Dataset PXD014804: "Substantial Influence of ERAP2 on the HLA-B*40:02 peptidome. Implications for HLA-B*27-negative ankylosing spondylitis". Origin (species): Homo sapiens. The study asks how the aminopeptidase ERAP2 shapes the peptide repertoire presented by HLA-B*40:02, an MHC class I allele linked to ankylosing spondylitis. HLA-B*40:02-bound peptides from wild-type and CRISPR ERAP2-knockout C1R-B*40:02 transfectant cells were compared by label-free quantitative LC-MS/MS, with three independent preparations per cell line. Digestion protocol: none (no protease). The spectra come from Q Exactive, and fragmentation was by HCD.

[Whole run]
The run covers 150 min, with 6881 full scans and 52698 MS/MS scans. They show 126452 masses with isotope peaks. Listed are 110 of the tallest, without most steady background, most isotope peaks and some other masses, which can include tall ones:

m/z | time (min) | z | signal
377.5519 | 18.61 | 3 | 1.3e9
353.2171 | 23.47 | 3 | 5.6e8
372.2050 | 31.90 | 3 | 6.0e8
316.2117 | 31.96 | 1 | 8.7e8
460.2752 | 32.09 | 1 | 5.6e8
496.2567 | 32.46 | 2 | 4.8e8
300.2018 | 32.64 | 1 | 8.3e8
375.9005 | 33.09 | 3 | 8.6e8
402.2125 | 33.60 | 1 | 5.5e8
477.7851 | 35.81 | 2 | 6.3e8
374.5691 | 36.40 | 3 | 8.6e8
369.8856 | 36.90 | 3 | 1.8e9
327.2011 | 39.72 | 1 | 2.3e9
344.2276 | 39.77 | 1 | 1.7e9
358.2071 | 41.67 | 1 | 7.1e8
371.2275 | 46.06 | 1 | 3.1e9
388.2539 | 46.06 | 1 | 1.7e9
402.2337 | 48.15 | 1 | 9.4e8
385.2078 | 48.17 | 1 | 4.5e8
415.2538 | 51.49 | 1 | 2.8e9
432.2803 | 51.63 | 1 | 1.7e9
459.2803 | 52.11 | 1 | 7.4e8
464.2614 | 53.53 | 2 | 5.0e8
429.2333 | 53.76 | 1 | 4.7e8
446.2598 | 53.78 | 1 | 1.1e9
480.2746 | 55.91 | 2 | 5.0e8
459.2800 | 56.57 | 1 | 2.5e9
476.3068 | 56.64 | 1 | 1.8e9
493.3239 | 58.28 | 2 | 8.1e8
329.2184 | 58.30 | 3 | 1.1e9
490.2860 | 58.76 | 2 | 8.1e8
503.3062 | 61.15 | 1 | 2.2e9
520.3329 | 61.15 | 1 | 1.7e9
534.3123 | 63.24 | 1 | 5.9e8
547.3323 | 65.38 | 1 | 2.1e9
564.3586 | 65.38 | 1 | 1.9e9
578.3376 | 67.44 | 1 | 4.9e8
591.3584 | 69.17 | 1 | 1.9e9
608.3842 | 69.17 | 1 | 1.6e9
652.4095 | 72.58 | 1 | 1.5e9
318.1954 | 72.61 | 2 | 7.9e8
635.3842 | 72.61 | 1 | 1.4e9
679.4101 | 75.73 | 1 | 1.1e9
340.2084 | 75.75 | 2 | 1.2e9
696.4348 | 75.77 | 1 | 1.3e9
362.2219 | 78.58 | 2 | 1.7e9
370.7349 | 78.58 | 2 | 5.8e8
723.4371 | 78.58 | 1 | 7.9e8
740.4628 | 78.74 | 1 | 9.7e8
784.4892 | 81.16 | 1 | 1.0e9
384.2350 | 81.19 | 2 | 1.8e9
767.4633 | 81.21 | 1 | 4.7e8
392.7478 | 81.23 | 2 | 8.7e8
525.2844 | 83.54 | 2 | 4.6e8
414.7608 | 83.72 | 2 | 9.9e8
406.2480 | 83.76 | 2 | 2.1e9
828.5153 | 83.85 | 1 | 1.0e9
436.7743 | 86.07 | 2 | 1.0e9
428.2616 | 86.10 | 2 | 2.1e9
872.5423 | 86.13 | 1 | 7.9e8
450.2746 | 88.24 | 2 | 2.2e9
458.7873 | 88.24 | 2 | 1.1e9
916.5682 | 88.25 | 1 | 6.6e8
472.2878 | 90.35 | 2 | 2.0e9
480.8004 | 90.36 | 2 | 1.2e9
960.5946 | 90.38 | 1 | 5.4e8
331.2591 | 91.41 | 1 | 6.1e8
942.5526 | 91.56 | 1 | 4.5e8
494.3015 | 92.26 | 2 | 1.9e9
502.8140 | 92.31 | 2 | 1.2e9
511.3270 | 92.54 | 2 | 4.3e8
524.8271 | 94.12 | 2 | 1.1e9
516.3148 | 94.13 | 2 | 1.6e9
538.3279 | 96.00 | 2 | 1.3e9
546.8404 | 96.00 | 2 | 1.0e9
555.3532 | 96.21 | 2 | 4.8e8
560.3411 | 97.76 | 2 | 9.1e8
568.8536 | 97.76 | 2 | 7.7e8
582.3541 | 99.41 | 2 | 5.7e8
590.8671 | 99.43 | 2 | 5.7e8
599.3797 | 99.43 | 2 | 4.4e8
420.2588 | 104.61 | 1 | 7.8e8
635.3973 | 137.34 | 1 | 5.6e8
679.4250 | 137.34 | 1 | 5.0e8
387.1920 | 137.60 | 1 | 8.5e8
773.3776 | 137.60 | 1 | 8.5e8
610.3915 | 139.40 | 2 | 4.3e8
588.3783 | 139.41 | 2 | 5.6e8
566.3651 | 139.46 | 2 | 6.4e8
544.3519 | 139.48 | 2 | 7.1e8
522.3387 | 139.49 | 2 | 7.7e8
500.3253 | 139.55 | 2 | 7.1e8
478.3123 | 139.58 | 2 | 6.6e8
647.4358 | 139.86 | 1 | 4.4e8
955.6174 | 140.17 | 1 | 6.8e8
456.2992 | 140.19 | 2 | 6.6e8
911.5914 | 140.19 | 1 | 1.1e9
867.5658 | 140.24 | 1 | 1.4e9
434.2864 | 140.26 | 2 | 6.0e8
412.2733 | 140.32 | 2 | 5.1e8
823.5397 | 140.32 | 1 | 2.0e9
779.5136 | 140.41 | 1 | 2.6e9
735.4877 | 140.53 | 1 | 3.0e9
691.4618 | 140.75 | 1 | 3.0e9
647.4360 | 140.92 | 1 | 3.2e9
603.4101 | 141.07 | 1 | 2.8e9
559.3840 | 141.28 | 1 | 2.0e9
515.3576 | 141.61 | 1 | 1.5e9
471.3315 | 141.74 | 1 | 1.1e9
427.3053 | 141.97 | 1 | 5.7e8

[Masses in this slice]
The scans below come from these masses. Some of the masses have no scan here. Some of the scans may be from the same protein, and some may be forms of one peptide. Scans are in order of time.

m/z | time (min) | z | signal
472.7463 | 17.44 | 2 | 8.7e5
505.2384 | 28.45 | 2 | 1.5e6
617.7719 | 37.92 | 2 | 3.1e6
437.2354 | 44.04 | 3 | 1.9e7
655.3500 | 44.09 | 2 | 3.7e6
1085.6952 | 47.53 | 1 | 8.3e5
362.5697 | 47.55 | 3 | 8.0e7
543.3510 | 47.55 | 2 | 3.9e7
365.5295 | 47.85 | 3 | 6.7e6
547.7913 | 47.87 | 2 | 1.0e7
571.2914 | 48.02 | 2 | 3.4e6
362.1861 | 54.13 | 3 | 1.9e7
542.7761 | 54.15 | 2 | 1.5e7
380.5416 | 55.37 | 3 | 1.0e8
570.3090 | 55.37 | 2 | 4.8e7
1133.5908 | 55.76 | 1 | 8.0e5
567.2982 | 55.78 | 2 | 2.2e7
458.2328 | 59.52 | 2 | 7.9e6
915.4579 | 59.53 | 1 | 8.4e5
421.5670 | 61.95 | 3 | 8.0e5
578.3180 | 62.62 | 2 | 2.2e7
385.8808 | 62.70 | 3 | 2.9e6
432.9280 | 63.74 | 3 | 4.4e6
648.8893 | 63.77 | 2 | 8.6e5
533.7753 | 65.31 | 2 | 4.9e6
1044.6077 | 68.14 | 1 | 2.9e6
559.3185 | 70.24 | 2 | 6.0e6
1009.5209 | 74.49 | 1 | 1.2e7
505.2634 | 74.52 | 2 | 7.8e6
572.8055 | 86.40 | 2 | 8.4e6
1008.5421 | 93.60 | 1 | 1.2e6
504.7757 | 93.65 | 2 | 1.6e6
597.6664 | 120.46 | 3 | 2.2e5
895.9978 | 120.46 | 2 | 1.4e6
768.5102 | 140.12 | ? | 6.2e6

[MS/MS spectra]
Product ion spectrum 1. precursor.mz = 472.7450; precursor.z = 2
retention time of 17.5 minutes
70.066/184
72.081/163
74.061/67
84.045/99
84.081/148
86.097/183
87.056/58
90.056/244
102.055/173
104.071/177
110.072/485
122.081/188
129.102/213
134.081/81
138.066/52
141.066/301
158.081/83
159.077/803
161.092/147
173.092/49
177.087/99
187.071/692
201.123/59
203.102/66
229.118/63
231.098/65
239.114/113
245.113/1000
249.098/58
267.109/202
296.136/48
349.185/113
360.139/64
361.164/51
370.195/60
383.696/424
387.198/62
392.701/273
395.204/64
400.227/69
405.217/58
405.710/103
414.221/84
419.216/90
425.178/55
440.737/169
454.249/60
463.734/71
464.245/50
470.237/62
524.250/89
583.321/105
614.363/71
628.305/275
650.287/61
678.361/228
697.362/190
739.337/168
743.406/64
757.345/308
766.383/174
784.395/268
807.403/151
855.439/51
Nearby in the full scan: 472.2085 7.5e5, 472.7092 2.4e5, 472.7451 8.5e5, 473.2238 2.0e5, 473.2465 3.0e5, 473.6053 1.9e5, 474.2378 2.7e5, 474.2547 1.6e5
Sequence: TERPVNSAA
Match confidence: 0.99
Peaks accounted for: 70.066 [P immonium] | 72.081 [V immonium] | 74.061 [a1] | 84.045 [E-H2O immonium] | 87.056 [N immonium] | 90.056 [y1] | 102.055 [E immonium] | 161.092 [y2] | 203.102 [a2] | 231.098 [b2] | 349.185 [b6(2+)] | 383.696 [b7-H2O(2+)] | 387.198 [b3] | 392.701 [b7(2+)] | 419.216 [b8-H2O(2+)] | 463.734 [p-H2O(2+)] | 583.321 [b5] | 697.362 [b6] | 766.383 [b7-H2O] | 784.395 [b7] | 855.439 [b8]

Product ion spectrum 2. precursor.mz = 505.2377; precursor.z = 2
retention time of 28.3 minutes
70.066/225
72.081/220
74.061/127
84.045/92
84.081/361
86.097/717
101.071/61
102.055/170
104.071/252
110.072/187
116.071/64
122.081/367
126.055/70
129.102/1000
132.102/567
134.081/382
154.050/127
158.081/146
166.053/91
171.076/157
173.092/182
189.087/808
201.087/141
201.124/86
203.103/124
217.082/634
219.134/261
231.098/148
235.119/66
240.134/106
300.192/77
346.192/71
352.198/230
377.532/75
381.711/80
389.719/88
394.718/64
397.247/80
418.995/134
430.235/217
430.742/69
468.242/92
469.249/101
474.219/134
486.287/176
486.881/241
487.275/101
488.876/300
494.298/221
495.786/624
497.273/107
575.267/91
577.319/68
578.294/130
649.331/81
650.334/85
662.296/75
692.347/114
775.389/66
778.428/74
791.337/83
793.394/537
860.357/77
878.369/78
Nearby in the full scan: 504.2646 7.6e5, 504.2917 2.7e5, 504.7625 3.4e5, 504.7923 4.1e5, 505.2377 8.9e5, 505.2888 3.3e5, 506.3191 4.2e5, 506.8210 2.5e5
Sequence: SETDKETSL
Match confidence: 0.98
Peaks accounted for: 74.061 [T immonium] | 84.045 [E-H2O immonium] | 84.081 [K-NH3 immonium] | 86.097 [L/I immonium] | 102.055 [E immonium] | 132.102 [y1] | 189.087 [a2] | 201.124 [y2-H2O] | 217.082 [b2] | 219.134 [y2] | 474.219 [ETDK internal] | 577.319 [y5] | 692.347 [y6] | 775.389 [y7-H2O] | 791.337 [b7] | 793.394 [y7] | 860.357 [b8-H2O] | 878.369 [b8]

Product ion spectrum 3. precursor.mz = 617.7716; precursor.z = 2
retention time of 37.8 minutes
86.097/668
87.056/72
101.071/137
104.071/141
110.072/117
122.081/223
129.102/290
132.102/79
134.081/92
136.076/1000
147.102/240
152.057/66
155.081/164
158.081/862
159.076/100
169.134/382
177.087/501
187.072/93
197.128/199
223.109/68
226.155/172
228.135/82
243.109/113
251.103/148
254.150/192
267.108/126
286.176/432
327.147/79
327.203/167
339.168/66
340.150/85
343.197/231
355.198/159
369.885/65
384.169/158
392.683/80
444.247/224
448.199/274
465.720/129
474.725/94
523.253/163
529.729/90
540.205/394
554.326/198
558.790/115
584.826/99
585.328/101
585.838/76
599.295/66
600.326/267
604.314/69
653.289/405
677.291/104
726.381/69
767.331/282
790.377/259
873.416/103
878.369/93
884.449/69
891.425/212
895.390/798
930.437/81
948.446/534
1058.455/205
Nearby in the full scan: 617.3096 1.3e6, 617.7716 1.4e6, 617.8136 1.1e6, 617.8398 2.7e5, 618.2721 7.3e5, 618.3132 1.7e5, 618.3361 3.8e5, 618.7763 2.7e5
Sequence: HESGELNQYSA
Match confidence: 0.99
Peaks accounted for: 86.097 [L/I immonium] | 87.056 [N immonium] | 101.071 [Q immonium] | 110.072 [H immonium] | 136.076 [Y immonium] | 159.076 [y2-H2O] | 177.087 [y2] | 187.072 [GE internal] | 223.109 [YS-CO internal] | 228.135 [LN internal] | 243.109 [NQ internal] | 251.103 [YS internal] | 267.108 [b2] | 327.147 [b6(2+)] | 340.150 [y3] | 384.169 [b7(2+)] | 448.199 [b8(2+)] | 529.729 [b9(2+)] | 540.205 [b5] | 653.289 [b6] | 767.331 [b7] | 878.369 [b8-NH3] | 895.390 [b8] | 1058.455 [b9]

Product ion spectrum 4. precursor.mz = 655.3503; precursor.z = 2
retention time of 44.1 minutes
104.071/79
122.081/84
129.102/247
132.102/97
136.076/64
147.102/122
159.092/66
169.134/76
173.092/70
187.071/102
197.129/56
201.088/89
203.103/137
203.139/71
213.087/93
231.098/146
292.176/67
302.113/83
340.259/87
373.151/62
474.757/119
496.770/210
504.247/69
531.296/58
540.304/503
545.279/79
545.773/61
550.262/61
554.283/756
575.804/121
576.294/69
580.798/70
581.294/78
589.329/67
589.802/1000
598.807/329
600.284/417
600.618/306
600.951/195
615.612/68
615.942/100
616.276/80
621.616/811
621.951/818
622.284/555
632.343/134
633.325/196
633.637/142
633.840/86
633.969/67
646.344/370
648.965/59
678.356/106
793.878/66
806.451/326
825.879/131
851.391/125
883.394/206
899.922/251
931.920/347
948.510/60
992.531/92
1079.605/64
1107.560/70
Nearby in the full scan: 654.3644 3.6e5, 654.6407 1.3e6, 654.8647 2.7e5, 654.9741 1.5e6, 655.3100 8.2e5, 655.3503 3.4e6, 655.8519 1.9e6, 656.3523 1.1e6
Sequence: TEYRKKWDAL
Match confidence: 0.99
Peaks accounted for: 132.102 [y1] | 136.076 [Y immonium] | 159.092 [W immonium] | 187.071 [DA internal] | 203.103 [a2] | 203.139 [y2] | 213.087 [b2-H2O] | 231.098 [b2] | 302.113 [WD internal] | 373.151 [WDA internal] | 496.770 [b7(2+)] | 504.247 [y4] | 531.296 [y8-H2O(2+)] | 540.304 [y8(2+)] | 545.279 [b8-H2O(2+)] | 545.773 [b8-NH3(2+)] | 550.262 [b4] | 554.283 [b8(2+)] | 580.798 [b9-H2O(2+)] | 581.294 [b9-NH3(2+)] | 589.802 [b9(2+)] | 632.343 [y5] | 646.344 [p-H2O(2+)] | 678.356 [b5] | 806.451 [b6] | 992.531 [b7] | 1079.605 [y8] | 1107.560 [b8]

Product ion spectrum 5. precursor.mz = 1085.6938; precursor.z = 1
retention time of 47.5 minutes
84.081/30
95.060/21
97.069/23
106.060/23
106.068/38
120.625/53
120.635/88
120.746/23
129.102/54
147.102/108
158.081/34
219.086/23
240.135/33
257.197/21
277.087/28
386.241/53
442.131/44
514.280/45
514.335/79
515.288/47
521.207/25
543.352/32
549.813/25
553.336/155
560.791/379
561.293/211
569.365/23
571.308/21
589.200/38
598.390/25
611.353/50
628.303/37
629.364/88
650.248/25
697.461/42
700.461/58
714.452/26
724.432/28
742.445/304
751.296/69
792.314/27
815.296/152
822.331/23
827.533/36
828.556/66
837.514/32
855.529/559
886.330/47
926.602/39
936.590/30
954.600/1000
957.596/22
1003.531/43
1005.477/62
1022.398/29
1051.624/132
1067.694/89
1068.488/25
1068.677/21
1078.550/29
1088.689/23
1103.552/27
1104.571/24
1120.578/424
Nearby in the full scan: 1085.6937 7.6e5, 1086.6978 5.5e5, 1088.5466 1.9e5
Sequence: KEKKDILVL
Match confidence: 0.99
Peaks accounted for: 84.081 [K-NH3 immonium] | 257.197 [KK internal] | 386.241 [b3] | 514.335 [b4] | 611.353 [b5-H2O] | 629.364 [b5] | 700.461 [y6] | 714.452 [a6] | 724.432 [b6-H2O] | 742.445 [b6] | 827.533 [a7] | 828.556 [y7] | 837.514 [b7-H2O] | 855.529 [b7] | 926.602 [a8] | 936.590 [b8-H2O] | 954.600 [b8] | 957.596 [y8] | 1067.694 [p-H2O] | 1068.677 [p-NH3]

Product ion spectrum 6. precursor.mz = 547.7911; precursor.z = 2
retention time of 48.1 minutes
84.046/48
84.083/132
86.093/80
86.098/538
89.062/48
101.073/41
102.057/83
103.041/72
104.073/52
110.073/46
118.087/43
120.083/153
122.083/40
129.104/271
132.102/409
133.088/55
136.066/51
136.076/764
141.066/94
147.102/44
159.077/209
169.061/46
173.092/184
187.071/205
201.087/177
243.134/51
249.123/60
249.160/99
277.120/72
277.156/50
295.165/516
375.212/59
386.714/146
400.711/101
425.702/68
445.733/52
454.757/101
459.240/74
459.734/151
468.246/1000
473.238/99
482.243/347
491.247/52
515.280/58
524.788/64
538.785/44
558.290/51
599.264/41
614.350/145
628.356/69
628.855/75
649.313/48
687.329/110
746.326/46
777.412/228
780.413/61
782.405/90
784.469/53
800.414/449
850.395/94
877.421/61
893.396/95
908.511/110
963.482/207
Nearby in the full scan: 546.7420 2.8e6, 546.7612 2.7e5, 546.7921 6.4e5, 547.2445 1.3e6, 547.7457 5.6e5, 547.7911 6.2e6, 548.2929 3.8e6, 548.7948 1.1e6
Sequence: GEKKDELYL
Match confidence: 0.99
Peaks accounted for: 86.098 [L/I immonium] | 132.102 [y1] | 136.076 [Y immonium] | 159.077 [a2] | 169.061 [b2-H2O] | 187.071 [b2] | 243.134 [EL internal] | 277.156 [y2-H2O] | 295.165 [y2] | 400.711 [b7(2+)] | 454.757 [y7(2+)] | 473.238 [b8-H2O(2+)] | 482.243 [b8(2+)] | 538.785 [p-H2O(2+)] | 558.290 [b5] | 687.329 [b6] | 780.413 [y6] | 782.405 [b7-H2O] | 800.414 [b7] | 908.511 [y7] | 963.482 [b8]

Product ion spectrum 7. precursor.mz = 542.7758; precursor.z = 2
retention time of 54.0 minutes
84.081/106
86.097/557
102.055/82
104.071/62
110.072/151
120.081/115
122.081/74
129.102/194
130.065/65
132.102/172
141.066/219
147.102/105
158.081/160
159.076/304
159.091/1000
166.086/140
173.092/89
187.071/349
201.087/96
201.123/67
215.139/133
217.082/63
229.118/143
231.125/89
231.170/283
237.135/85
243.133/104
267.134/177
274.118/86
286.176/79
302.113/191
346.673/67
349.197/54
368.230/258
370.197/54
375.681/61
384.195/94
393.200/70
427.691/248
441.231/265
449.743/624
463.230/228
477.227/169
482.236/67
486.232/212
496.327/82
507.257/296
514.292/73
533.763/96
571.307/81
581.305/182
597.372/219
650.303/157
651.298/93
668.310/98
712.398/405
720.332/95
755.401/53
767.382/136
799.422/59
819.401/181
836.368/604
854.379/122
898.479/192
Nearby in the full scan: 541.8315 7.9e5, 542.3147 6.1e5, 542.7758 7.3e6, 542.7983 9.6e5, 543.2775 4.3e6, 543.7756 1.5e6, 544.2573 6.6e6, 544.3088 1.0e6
Sequence: ADWDTKHVL
Match confidence: 0.99
Peaks accounted for: 84.081 [K-NH3 immonium] | 86.097 [L/I immonium] | 110.072 [H immonium] | 132.102 [y1] | 159.076 [a2] | 159.091 [W immonium] | 187.071 [b2] | 217.082 [DT internal] | 231.170 [y2] | 237.135 [HV internal] | 274.118 [DW-CO internal] | 302.113 [DW internal] | 368.230 [y3] | 427.691 [b7(2+)] | 441.231 [y7-NH3(2+)] | 449.743 [y7(2+)] | 477.227 [b8(2+)] | 482.236 [DTKH internal] | 496.327 [y4] | 507.257 [y8(2+)] | 597.372 [y5] | 712.398 [y6] | 836.368 [b7-H2O] | 854.379 [b7] | 898.479 [y7]

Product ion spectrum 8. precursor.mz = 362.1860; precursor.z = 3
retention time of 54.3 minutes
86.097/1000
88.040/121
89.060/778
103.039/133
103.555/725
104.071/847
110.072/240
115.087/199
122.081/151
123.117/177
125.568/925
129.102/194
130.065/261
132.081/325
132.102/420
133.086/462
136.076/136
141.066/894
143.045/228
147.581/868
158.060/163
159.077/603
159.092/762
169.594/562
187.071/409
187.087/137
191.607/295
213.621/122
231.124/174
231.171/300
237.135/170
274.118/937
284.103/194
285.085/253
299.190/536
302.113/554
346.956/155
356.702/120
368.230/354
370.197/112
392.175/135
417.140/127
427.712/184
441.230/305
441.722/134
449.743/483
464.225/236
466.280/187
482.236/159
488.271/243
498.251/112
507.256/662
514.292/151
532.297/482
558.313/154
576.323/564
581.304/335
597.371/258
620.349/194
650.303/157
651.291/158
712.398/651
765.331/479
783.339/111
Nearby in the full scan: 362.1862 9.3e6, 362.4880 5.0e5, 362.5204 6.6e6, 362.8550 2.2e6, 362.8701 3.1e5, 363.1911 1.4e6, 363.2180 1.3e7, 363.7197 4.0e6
Same neutral mass as scan 7, in a different charge state and at about the same time. The peaks in common include scan 7's b2, y1, y2, y3, y5, y6, y7(2+) and y8(2+).
Sequence: ADWDTKHVL
Match confidence: 0.99
Peaks accounted for: 86.097 [L/I immonium] | 88.040 [D immonium] | 110.072 [H immonium] | 132.102 [y1] | 159.077 [a2] | 159.092 [W immonium] | 187.071 [b2] | 231.171 [y2] | 299.190 [y5(2+)] | 356.702 [y6(2+)] | 368.230 [y3] | 417.140 [DWD internal] | 441.230 [y7-NH3(2+)] | 449.743 [y7(2+)] | 466.280 [TKHV internal] | 482.236 [DTKH internal] | 498.251 [y8-H2O(2+)] | 507.256 [y8(2+)] | 597.371 [y5] | 712.398 [y6]

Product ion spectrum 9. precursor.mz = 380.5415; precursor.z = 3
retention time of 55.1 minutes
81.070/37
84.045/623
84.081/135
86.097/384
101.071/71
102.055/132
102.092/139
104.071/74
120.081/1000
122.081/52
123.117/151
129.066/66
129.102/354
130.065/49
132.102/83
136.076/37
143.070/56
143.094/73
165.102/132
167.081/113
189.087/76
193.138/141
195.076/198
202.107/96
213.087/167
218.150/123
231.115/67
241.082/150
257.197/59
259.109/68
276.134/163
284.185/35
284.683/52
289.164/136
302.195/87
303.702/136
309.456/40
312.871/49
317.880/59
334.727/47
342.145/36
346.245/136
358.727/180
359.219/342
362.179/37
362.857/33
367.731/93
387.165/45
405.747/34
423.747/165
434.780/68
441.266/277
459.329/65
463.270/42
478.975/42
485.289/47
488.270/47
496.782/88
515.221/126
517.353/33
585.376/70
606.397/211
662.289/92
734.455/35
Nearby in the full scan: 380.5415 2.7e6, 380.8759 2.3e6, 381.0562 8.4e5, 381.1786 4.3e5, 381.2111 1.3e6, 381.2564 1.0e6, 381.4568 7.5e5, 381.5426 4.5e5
Sequence: EEFQFIKKA
Match confidence: 0.99
Peaks accounted for: 84.045 [E-H2O immonium] | 84.081 [K-NH3 immonium] | 86.097 [L/I immonium] | 101.071 [Q immonium] | 102.055 [a1] | 120.081 [F immonium] | 218.150 [y2] | 241.082 [b2-H2O] | 303.702 [y5(2+)] | 346.245 [y3] | 359.219 [y6-NH3(2+)] | 367.731 [y6(2+)] | 441.266 [y7(2+)] | 459.329 [y4] | 496.782 [y8-H2O(2+)] | 517.353 [FIKK internal] | 606.397 [y5] | 734.455 [y6]

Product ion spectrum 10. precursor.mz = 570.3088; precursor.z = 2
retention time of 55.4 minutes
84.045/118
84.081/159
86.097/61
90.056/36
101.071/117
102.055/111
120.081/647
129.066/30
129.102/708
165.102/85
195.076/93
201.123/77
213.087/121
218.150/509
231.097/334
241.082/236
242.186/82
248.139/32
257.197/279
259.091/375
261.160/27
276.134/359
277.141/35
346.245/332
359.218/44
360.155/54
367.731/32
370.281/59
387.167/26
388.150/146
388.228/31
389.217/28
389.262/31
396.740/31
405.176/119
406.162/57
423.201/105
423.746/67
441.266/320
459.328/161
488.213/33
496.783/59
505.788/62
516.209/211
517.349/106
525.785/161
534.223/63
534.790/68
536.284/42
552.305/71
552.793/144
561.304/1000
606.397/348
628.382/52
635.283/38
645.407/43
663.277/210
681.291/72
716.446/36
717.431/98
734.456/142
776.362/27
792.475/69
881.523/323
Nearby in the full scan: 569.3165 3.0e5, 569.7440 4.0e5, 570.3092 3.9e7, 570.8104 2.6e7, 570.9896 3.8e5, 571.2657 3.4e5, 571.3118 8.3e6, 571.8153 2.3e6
The same neutral mass as scan 9, at another charge and at about the same time. The peaks in common include scan 9's y2, y3, y4, y5, y6, y6(2+) and y7(2+).
Sequence: EEFQFIKKA
Match confidence: 0.99
Peaks accounted for: 84.045 [E-H2O immonium] | 84.081 [K-NH3 immonium] | 86.097 [L/I immonium] | 90.056 [y1] | 101.071 [Q immonium] | 102.055 [a1] | 120.081 [F immonium] | 201.123 [y2-NH3] | 218.150 [y2] | 231.097 [a2] | 241.082 [b2-H2O] | 242.186 [IK internal] | 248.139 [FQ-CO internal] | 257.197 [KK internal] | 259.091 [b2] | 261.160 [FI internal] | 276.134 [FQ internal] | 346.245 [y3] | 359.218 [y6-NH3(2+)] | 367.731 [y6(2+)] | 370.281 [IKK internal] | 387.167 [EFQ-H2O internal] | 388.150 [b3-H2O] | 389.217 [QFI internal] | 405.176 [EFQ internal] | 406.162 [b3] | 423.201 [FQF internal] | 441.266 [y7(2+)] | 459.328 [y4] | 496.783 [y8-H2O(2+)] | 505.788 [y8(2+)] | 516.209 [b4-H2O] | 517.349 [FIKK internal] | 525.785 [b8(2+)] | 534.223 [b4] | 536.284 [FQFI internal] | 561.304 [p-H2O(2+)] | 606.397 [y5] | 663.277 [b5-H2O] | 681.291 [b5] | 717.431 [y6-NH3] | 734.456 [y6] | 776.362 [b6-H2O] | 881.523 [y7]

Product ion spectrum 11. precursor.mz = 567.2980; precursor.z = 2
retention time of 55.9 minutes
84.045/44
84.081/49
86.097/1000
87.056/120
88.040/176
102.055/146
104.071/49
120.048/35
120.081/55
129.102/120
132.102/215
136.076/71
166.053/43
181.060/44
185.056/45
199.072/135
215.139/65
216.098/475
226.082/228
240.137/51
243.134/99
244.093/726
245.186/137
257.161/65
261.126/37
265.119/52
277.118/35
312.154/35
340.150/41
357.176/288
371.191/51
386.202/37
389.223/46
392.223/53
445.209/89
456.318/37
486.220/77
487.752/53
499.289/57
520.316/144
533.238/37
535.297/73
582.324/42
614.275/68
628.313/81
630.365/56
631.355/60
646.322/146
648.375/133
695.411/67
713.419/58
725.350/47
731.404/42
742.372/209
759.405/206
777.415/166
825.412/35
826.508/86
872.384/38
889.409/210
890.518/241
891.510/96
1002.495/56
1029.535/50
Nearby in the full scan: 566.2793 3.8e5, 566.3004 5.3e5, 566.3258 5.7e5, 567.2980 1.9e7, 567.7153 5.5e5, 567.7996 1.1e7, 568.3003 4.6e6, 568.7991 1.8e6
Sequence: NELEQKM[Oxidation]LL
Match confidence: 0.99
Peaks accounted for: 84.045 [E-H2O immonium] | 84.081 [K-NH3 immonium] | 86.097 [L/I immonium] | 87.056 [a1] | 102.055 [E immonium] | 132.102 [y1] | 215.139 [EL-CO internal] | 216.098 [a2] | 226.082 [b2-H2O] | 243.134 [EL internal] | 244.093 [b2] | 245.186 [y2] | 257.161 [QK internal] | 261.126 [M[Oxidation]L internal] | 340.150 [b3-NH3] | 357.176 [b3] | 371.191 [LEQ internal] | 386.202 [EQK internal] | 389.223 [KM[Oxidation]L internal] | 392.223 [y3] | 445.209 [b7(2+)] | 456.318 [y4-CH4SO] | 486.220 [b4] | 499.289 [LEQK internal] | 520.316 [y4] | 533.238 [EQKM[Oxidation] internal] | 535.297 [p-CH4SO(2+)] | 614.275 [b5] | 631.355 [y5-NH3] | 648.375 [y5] | 713.419 [y6-CH4SO] | 725.350 [b6-NH3] | 742.372 [b6] | 759.405 [y6-H2O] | 777.415 [y6] | 825.412 [b7-CH4SO] | 826.508 [y7-CH4SO] | 872.384 [b7-NH3] | 889.409 [b7] | 1002.495 [b8]

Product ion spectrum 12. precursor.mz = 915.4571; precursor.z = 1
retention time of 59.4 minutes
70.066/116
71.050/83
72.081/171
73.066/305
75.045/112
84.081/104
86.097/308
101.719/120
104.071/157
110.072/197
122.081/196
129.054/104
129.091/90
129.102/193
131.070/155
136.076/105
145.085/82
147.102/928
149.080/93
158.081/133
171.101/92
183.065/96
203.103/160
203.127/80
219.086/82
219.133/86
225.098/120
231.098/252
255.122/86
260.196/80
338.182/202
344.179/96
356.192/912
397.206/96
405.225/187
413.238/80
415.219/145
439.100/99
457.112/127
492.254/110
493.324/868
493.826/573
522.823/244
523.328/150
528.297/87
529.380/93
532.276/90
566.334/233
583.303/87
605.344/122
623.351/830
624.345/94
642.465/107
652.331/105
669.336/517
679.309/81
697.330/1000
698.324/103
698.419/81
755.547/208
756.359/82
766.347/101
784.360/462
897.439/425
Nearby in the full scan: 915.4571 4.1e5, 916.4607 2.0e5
Sequence: YEGPLHSL
Match confidence: 0.99
Peaks accounted for: 70.066 [P immonium] | 86.097 [L/I immonium] | 110.072 [H immonium] | 136.076 [Y immonium] | 219.133 [y2] | 338.182 [y3-H2O] | 356.192 [y3] | 397.206 [EGPL internal] | 405.225 [GPLH internal] | 566.334 [y5] | 605.344 [y6-H2O] | 623.351 [y6] | 669.336 [a6] | 697.330 [b6] | 766.347 [b7-H2O] | 784.360 [b7] | 897.439 [p-H2O]

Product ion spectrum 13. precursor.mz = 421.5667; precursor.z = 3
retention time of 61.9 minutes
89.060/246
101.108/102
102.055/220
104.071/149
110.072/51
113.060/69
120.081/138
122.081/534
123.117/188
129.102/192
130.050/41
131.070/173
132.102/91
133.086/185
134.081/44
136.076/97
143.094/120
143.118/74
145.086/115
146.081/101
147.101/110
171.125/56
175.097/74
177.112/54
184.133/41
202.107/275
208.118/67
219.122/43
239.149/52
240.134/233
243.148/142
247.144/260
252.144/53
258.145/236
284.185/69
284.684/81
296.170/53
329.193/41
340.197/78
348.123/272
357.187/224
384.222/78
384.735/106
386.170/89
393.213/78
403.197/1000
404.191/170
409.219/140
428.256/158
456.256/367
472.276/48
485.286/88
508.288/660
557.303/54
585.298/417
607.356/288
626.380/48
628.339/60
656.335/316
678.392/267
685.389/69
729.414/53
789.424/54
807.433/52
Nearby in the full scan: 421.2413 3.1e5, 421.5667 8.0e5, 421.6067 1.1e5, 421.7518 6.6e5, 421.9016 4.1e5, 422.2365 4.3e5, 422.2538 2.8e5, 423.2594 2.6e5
Sequence: REAVEAVVRSF
Match confidence: 0.99
Peaks accounted for: 102.055 [E immonium] | 120.081 [F immonium] | 329.193 [a3] | 357.187 [b3] | 409.219 [y3] | 456.256 [b4] | 508.288 [y4] | 557.303 [a5] | 585.298 [b5] | 607.356 [y5] | 628.339 [a6] | 656.335 [b6] | 678.392 [y6] | 789.424 [y7-H2O] | 807.433 [y7]

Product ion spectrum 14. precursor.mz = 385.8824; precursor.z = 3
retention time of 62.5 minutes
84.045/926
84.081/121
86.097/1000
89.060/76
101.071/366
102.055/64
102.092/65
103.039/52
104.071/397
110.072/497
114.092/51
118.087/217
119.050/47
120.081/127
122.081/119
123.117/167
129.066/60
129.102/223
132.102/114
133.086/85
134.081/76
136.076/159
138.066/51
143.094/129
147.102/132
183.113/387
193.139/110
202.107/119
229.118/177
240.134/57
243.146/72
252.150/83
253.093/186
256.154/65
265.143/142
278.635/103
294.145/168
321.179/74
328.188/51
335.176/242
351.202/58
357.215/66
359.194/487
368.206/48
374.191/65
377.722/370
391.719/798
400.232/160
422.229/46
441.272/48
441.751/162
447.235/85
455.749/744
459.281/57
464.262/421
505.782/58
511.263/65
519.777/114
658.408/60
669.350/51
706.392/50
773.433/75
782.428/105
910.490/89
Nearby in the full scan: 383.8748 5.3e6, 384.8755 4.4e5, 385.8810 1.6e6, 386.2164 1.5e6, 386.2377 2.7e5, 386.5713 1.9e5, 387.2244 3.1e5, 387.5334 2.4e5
Sequence: HDFRLIQQV
Match confidence: 0.99
Peaks accounted for: 84.045 [Q-NH3 immonium] | 86.097 [L/I immonium] | 101.071 [Q immonium] | 110.072 [H immonium] | 118.087 [y1] | 120.081 [F immonium] | 229.118 [y2-NH3] | 253.093 [b2] | 278.635 [b4(2+)] | 335.176 [b5(2+)] | 391.719 [b6(2+)] | 447.235 [b7-NH3(2+)] | 455.749 [b7(2+)] | 511.263 [b8-NH3(2+)] | 519.777 [b8(2+)] | 669.350 [b5] | 782.428 [b6] | 910.490 [b7]

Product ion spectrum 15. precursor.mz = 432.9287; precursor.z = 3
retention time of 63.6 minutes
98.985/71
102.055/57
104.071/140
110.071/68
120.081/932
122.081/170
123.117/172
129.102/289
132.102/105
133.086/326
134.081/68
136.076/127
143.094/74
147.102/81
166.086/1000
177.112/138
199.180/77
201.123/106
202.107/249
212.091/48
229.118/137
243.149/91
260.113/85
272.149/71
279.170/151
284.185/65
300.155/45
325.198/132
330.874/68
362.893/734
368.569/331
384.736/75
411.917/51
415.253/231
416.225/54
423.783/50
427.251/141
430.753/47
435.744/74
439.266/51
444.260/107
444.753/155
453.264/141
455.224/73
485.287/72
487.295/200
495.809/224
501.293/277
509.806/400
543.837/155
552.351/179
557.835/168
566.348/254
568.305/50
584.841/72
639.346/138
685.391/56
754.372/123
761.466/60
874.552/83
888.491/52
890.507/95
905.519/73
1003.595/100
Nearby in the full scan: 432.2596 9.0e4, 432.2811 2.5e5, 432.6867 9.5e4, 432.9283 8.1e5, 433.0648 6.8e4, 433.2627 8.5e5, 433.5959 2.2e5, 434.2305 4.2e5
Sequence: KEYRSKLILF
Match confidence: 0.90
Peaks accounted for: 102.055 [E immonium] | 120.081 [F immonium] | 136.076 [Y immonium] | 166.086 [y1] | 279.170 [y2] | 427.251 [p-NH3(3+)] | 444.260 [b7-H2O(2+)] | 444.753 [b7-NH3(2+)] | 453.264 [b7(2+)] | 501.293 [b8-NH3(2+)] | 509.806 [b8(2+)] | 557.835 [b9-NH3(2+)] | 566.348 [b9(2+)] | 584.841 [y9(2+)] | 888.491 [b7-NH3] | 905.519 [b7]

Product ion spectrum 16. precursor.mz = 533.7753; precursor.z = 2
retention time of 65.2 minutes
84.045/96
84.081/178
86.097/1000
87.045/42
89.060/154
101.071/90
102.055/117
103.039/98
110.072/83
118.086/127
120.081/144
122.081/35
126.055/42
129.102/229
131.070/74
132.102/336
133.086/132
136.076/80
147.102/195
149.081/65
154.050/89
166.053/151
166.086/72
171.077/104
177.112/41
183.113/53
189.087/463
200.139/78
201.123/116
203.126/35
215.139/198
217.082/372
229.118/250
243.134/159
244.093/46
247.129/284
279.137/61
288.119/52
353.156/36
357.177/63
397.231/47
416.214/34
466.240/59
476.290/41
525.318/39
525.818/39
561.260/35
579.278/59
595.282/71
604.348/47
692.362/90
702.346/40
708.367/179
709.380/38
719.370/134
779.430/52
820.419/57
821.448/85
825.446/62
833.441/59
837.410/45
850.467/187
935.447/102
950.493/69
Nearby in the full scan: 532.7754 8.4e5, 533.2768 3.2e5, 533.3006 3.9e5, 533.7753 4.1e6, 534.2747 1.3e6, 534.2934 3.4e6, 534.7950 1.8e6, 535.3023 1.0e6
Sequence: SEAKYLQDL
Match confidence: 0.99
Peaks accounted for: 84.045 [E-H2O immonium] | 84.081 [K-NH3 immonium] | 86.097 [L/I immonium] | 101.071 [Q immonium] | 102.055 [E immonium] | 132.102 [y1] | 136.076 [Y immonium] | 189.087 [a2] | 200.139 [AK internal] | 217.082 [b2] | 229.118 [y2-H2O] | 244.093 [QD internal] | 247.129 [y2] | 288.119 [b3] | 357.177 [y3-H2O] | 416.214 [b4] | 476.290 [AKYL internal] | 579.278 [b5] | 692.362 [b6] | 779.430 [y6] | 820.419 [b7] | 833.441 [y7-NH3] | 850.467 [y7] | 935.447 [b8]

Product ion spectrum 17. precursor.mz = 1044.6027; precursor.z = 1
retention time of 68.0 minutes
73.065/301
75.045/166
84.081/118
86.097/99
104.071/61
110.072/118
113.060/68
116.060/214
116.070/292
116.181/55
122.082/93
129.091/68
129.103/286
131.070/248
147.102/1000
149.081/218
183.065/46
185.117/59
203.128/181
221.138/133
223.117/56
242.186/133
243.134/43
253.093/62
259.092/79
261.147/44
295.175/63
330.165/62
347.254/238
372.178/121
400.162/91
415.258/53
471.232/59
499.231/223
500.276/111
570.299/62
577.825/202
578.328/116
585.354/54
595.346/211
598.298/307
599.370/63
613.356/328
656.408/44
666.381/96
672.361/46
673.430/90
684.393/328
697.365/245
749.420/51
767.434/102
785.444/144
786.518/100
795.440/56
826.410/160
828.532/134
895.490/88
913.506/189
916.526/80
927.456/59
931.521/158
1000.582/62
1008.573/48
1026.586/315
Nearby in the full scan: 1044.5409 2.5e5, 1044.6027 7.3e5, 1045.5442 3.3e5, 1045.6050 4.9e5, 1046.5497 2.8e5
Sequence: EELKLATQL
Match confidence: 0.90
Peaks accounted for: 84.081 [K-NH3 immonium] | 86.097 [L/I immonium] | 259.092 [b2] | 372.178 [b3] | 500.276 [b4] | 595.346 [b5-H2O] | 613.356 [b5] | 656.408 [y6-NH3] | 666.381 [b6-H2O] | 673.430 [y6] | 684.393 [b6] | 767.434 [b7-H2O] | 785.444 [b7] | 786.518 [y7] | 895.490 [b8-H2O] | 913.506 [b8] | 1026.586 [p-H2O]

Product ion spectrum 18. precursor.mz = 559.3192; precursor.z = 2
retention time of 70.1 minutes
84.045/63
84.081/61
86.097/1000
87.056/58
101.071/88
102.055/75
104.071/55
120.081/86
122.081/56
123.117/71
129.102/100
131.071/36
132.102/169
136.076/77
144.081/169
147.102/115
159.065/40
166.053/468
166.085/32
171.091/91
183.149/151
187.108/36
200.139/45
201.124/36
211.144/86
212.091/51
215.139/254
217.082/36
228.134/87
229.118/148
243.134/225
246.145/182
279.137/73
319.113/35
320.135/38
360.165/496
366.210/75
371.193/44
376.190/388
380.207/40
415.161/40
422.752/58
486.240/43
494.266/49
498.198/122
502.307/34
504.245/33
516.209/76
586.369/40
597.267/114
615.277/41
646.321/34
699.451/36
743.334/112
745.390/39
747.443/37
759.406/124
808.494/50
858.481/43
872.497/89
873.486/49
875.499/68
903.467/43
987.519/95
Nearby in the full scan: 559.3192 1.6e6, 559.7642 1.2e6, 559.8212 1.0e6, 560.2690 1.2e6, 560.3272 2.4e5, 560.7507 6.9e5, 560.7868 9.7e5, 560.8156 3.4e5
Sequence: LEQKM[Oxidation]LLNL
Match confidence: 0.99
Peaks accounted for: 84.045 [E-H2O immonium] | 84.081 [K-NH3 immonium] | 86.097 [L/I immonium] | 87.056 [N immonium] | 101.071 [Q immonium] | 102.055 [E immonium] | 132.102 [y1] | 215.139 [a2] | 228.134 [y2-H2O] | 229.118 [y2-NH3] | 243.134 [b2] | 246.145 [y2] | 371.193 [b3] | 380.207 [b6(2+)] | 494.266 [y8-NH3(2+)] | 502.307 [KM[Oxidation]LL internal] | 646.321 [b5] | 747.443 [y6] | 759.406 [b6] | 808.494 [b7-CH4SO] | 858.481 [y7-NH3] | 872.497 [b7] | 875.499 [y7] | 987.519 [y8-NH3]

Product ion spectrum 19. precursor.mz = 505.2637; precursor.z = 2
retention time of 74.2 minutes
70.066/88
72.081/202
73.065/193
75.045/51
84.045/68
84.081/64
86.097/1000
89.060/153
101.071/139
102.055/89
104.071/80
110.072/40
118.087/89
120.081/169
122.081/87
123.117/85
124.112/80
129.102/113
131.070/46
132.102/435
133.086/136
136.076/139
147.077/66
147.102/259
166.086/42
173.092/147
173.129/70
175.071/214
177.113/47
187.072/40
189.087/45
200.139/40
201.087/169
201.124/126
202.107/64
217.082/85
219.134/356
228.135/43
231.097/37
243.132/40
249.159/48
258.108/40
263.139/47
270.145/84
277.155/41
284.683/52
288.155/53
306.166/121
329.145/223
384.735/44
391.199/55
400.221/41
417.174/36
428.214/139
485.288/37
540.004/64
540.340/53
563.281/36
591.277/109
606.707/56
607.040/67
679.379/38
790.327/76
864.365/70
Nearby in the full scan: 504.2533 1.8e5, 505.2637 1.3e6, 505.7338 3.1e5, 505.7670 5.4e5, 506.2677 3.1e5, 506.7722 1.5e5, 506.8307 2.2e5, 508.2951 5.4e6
Sequence: AEQVYISSL
Match confidence: 0.99
Peaks accounted for: 72.081 [V immonium] | 84.045 [E-H2O immonium] | 86.097 [L/I immonium] | 101.071 [Q immonium] | 102.055 [E immonium] | 132.102 [y1] | 136.076 [Y immonium] | 147.077 [SS-CO internal] | 173.092 [a2] | 175.071 [SS internal] | 200.139 [QV-CO internal] | 201.087 [b2] | 201.124 [y2-H2O] | 219.134 [y2] | 228.135 [QV internal] | 249.159 [YI-CO internal] | 258.108 [EQ internal] | 263.139 [VY internal] | 277.155 [YI internal] | 288.155 [y3-H2O] | 306.166 [y3] | 329.145 [b3] | 391.199 [QVY internal] | 400.221 [a4] | 428.214 [b4] | 563.281 [a5] | 591.277 [b5]

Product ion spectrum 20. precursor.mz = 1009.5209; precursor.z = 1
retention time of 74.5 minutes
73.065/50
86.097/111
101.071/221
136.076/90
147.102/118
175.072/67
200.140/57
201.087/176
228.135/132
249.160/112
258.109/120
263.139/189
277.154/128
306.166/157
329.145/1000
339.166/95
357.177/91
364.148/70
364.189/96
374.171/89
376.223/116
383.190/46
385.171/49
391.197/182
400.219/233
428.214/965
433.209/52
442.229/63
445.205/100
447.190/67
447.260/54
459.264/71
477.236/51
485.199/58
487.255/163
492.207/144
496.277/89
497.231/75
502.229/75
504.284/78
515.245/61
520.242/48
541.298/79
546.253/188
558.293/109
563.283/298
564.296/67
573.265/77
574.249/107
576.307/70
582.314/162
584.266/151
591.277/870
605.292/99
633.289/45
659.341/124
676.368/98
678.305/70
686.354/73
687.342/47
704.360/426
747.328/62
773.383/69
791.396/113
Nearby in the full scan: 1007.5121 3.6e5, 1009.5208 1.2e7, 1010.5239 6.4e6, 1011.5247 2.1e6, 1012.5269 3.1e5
Same neutral mass as scan 19, in a different charge state and at about the same time. Shared peaks include that scan's b2, b3, b4, b5 and y3.
Sequence: AEQVYISSL
Match confidence: 0.99
Peaks accounted for: 86.097 [L/I immonium] | 101.071 [Q immonium] | 136.076 [Y immonium] | 175.072 [SS internal] | 200.140 [QV-CO internal] | 201.087 [b2] | 228.135 [QV internal] | 249.160 [YI-CO internal] | 258.109 [EQ internal] | 263.139 [VY internal] | 277.154 [YI internal] | 306.166 [y3] | 329.145 [b3] | 339.166 [EQV-H2O internal] | 357.177 [EQV internal] | 364.189 [YIS internal] | 376.223 [VYI internal] | 391.197 [QVY internal] | 400.219 [a4] | 428.214 [b4] | 504.284 [QVYI internal] | 520.242 [EQVY internal] | 563.283 [a5] | 573.265 [b5-H2O] | 574.249 [b5-NH3] | 582.314 [y5] | 591.277 [b5] | 676.368 [a6] | 686.354 [b6-H2O] | 704.360 [b6] | 773.383 [b7-H2O] | 791.396 [b7]

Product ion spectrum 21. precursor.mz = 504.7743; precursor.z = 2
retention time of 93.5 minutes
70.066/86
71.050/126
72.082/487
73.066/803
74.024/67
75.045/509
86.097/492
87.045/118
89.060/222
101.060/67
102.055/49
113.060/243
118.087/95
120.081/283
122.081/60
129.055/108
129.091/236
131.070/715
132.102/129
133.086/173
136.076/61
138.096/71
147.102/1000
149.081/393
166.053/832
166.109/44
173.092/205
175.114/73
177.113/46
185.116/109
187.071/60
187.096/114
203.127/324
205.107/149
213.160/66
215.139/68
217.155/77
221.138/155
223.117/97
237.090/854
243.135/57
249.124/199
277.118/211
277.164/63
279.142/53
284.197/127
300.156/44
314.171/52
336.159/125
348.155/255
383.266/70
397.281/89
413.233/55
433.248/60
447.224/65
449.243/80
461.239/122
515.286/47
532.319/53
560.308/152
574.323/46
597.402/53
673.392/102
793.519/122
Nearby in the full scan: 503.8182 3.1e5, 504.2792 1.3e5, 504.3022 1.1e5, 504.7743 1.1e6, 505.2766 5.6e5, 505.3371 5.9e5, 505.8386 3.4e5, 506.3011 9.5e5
Sequence: FEALVLVAM[Oxidation]
Match confidence: 0.99
Peaks accounted for: 72.082 [V immonium] | 86.097 [L/I immonium] | 102.055 [E immonium] | 120.081 [F immonium] | 166.053 [y1] | 173.092 [y2-CH4SO] | 237.090 [y2] | 249.124 [a2] | 277.118 [b2] | 284.197 [ALV internal] | 314.171 [EAL internal] | 336.159 [y3] | 348.155 [b3] | 383.266 [VLVA internal] | 397.281 [ALVL internal] | 433.248 [a4] | 449.243 [y4] | 461.239 [b4] | 560.308 [b5] | 597.402 [y6-CH4SO] | 673.392 [b6]

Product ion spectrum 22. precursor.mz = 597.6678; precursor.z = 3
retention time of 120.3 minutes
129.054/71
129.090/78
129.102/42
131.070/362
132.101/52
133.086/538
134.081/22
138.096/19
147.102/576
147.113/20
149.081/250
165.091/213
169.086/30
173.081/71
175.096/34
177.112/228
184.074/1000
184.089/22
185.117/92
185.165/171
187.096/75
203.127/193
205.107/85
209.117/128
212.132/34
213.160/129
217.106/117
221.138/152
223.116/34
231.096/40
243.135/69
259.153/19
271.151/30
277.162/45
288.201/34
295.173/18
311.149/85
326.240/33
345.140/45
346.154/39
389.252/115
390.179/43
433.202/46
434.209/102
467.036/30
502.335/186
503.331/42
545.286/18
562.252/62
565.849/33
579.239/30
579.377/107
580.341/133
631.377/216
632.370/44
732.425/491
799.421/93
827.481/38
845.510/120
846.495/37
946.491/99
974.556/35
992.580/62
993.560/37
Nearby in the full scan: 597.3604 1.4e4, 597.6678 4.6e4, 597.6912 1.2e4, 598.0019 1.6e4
Sequence: VLLESEQFLTELTRL
Match confidence: 0.99
Peaks accounted for: 132.101 [y1] | 185.165 [a2] | 213.160 [b2] | 288.201 [y2] | 345.140 [SEQ internal] | 389.252 [y3] | 502.335 [y4] | 631.377 [y5] | 732.425 [y6] | 799.421 [b7] | 845.510 [y7] | 946.491 [b8] | 992.580 [y8]

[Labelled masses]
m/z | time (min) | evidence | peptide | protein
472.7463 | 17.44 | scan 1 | TERPVNSAA | EIF3I
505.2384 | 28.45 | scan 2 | SETDKETSL | CEP170
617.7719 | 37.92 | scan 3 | HESGELNQYSA | EIF3I
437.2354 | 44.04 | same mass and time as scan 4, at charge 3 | TEYRKKWDAL | STARD7
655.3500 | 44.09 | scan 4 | TEYRKKWDAL | STARD7
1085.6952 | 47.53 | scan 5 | KEKKDILVL | LIX1L
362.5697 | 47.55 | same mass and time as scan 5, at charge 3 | KEKKDILVL | LIX1L
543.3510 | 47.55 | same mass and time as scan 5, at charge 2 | KEKKDILVL | LIX1L
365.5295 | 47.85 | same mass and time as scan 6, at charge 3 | GEKKDELYL | GSK3A
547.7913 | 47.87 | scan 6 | GEKKDELYL | GSK3A
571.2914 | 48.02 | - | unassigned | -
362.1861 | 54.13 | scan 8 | ADWDTKHVL | EIF3I
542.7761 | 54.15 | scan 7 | ADWDTKHVL | EIF3I
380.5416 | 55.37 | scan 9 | EEFQFIKKA | MFAP1
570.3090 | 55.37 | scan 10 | EEFQFIKKA | MFAP1
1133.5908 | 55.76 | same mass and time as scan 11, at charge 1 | NELEQKM[Oxidation]LL | PSMD14
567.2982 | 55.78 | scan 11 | NELEQKM[Oxidation]LL | PSMD14
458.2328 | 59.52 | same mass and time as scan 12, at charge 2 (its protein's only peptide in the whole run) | YEGPLHSL | TCF4 (rests on one peptide)
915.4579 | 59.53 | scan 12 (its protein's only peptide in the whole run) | YEGPLHSL | TCF4 (rests on one peptide)
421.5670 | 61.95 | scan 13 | REAVEAVVRSF | LIX1L
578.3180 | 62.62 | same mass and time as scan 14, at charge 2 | HDFRLIQQV | ABCF2
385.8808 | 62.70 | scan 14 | HDFRLIQQV | ABCF2
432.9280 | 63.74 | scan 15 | KEYRSKLILF | RPL13
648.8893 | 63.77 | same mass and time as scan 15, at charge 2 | KEYRSKLILF | RPL13
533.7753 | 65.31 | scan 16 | SEAKYLQDL | HAUS1
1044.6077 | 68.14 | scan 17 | EELKLATQL | RPL13
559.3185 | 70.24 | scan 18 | LEQKM[Oxidation]LLNL | PSMD14
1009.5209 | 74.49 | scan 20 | AEQVYISSL | PSMD14
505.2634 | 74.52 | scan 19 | AEQVYISSL | PSMD14
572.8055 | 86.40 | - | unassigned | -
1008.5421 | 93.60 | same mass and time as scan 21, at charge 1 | FEALVLVAM[Oxidation] | TMED2
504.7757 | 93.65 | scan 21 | FEALVLVAM[Oxidation] | TMED2
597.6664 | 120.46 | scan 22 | VLLESEQFLTELTRL | SRP14
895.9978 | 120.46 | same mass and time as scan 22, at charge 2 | VLLESEQFLTELTRL | SRP14
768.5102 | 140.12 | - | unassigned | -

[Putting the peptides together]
- Scans 1, 3, 7 and 8: 3 peptides of Eukaryotic translation initiation factor 3 subunit I (EIF3I, Q13347). These scans cover residues 60-68, 165-175 and 228-236 of its 325 residues.
- Scans 5 and 13: 2 peptides of LIX1-like protein (LIX1L, Q8IVB5). These scans cover residues 78-88 and 316-324 of its 337 residues.
- Scans 11, 18, 19 and 20: 3 peptides of 26S proteasome non-ATPase regulatory subunit 14 (PSMD14, O00487). These scans cover residues 28-36 and 210-220 of its 310 residues.
- Scans 15 and 17: 2 peptides of Large ribosomal subunit protein eL13 (RPL13, P26373). These scans cover residues 118-127 and 142-150 of its 211 residues.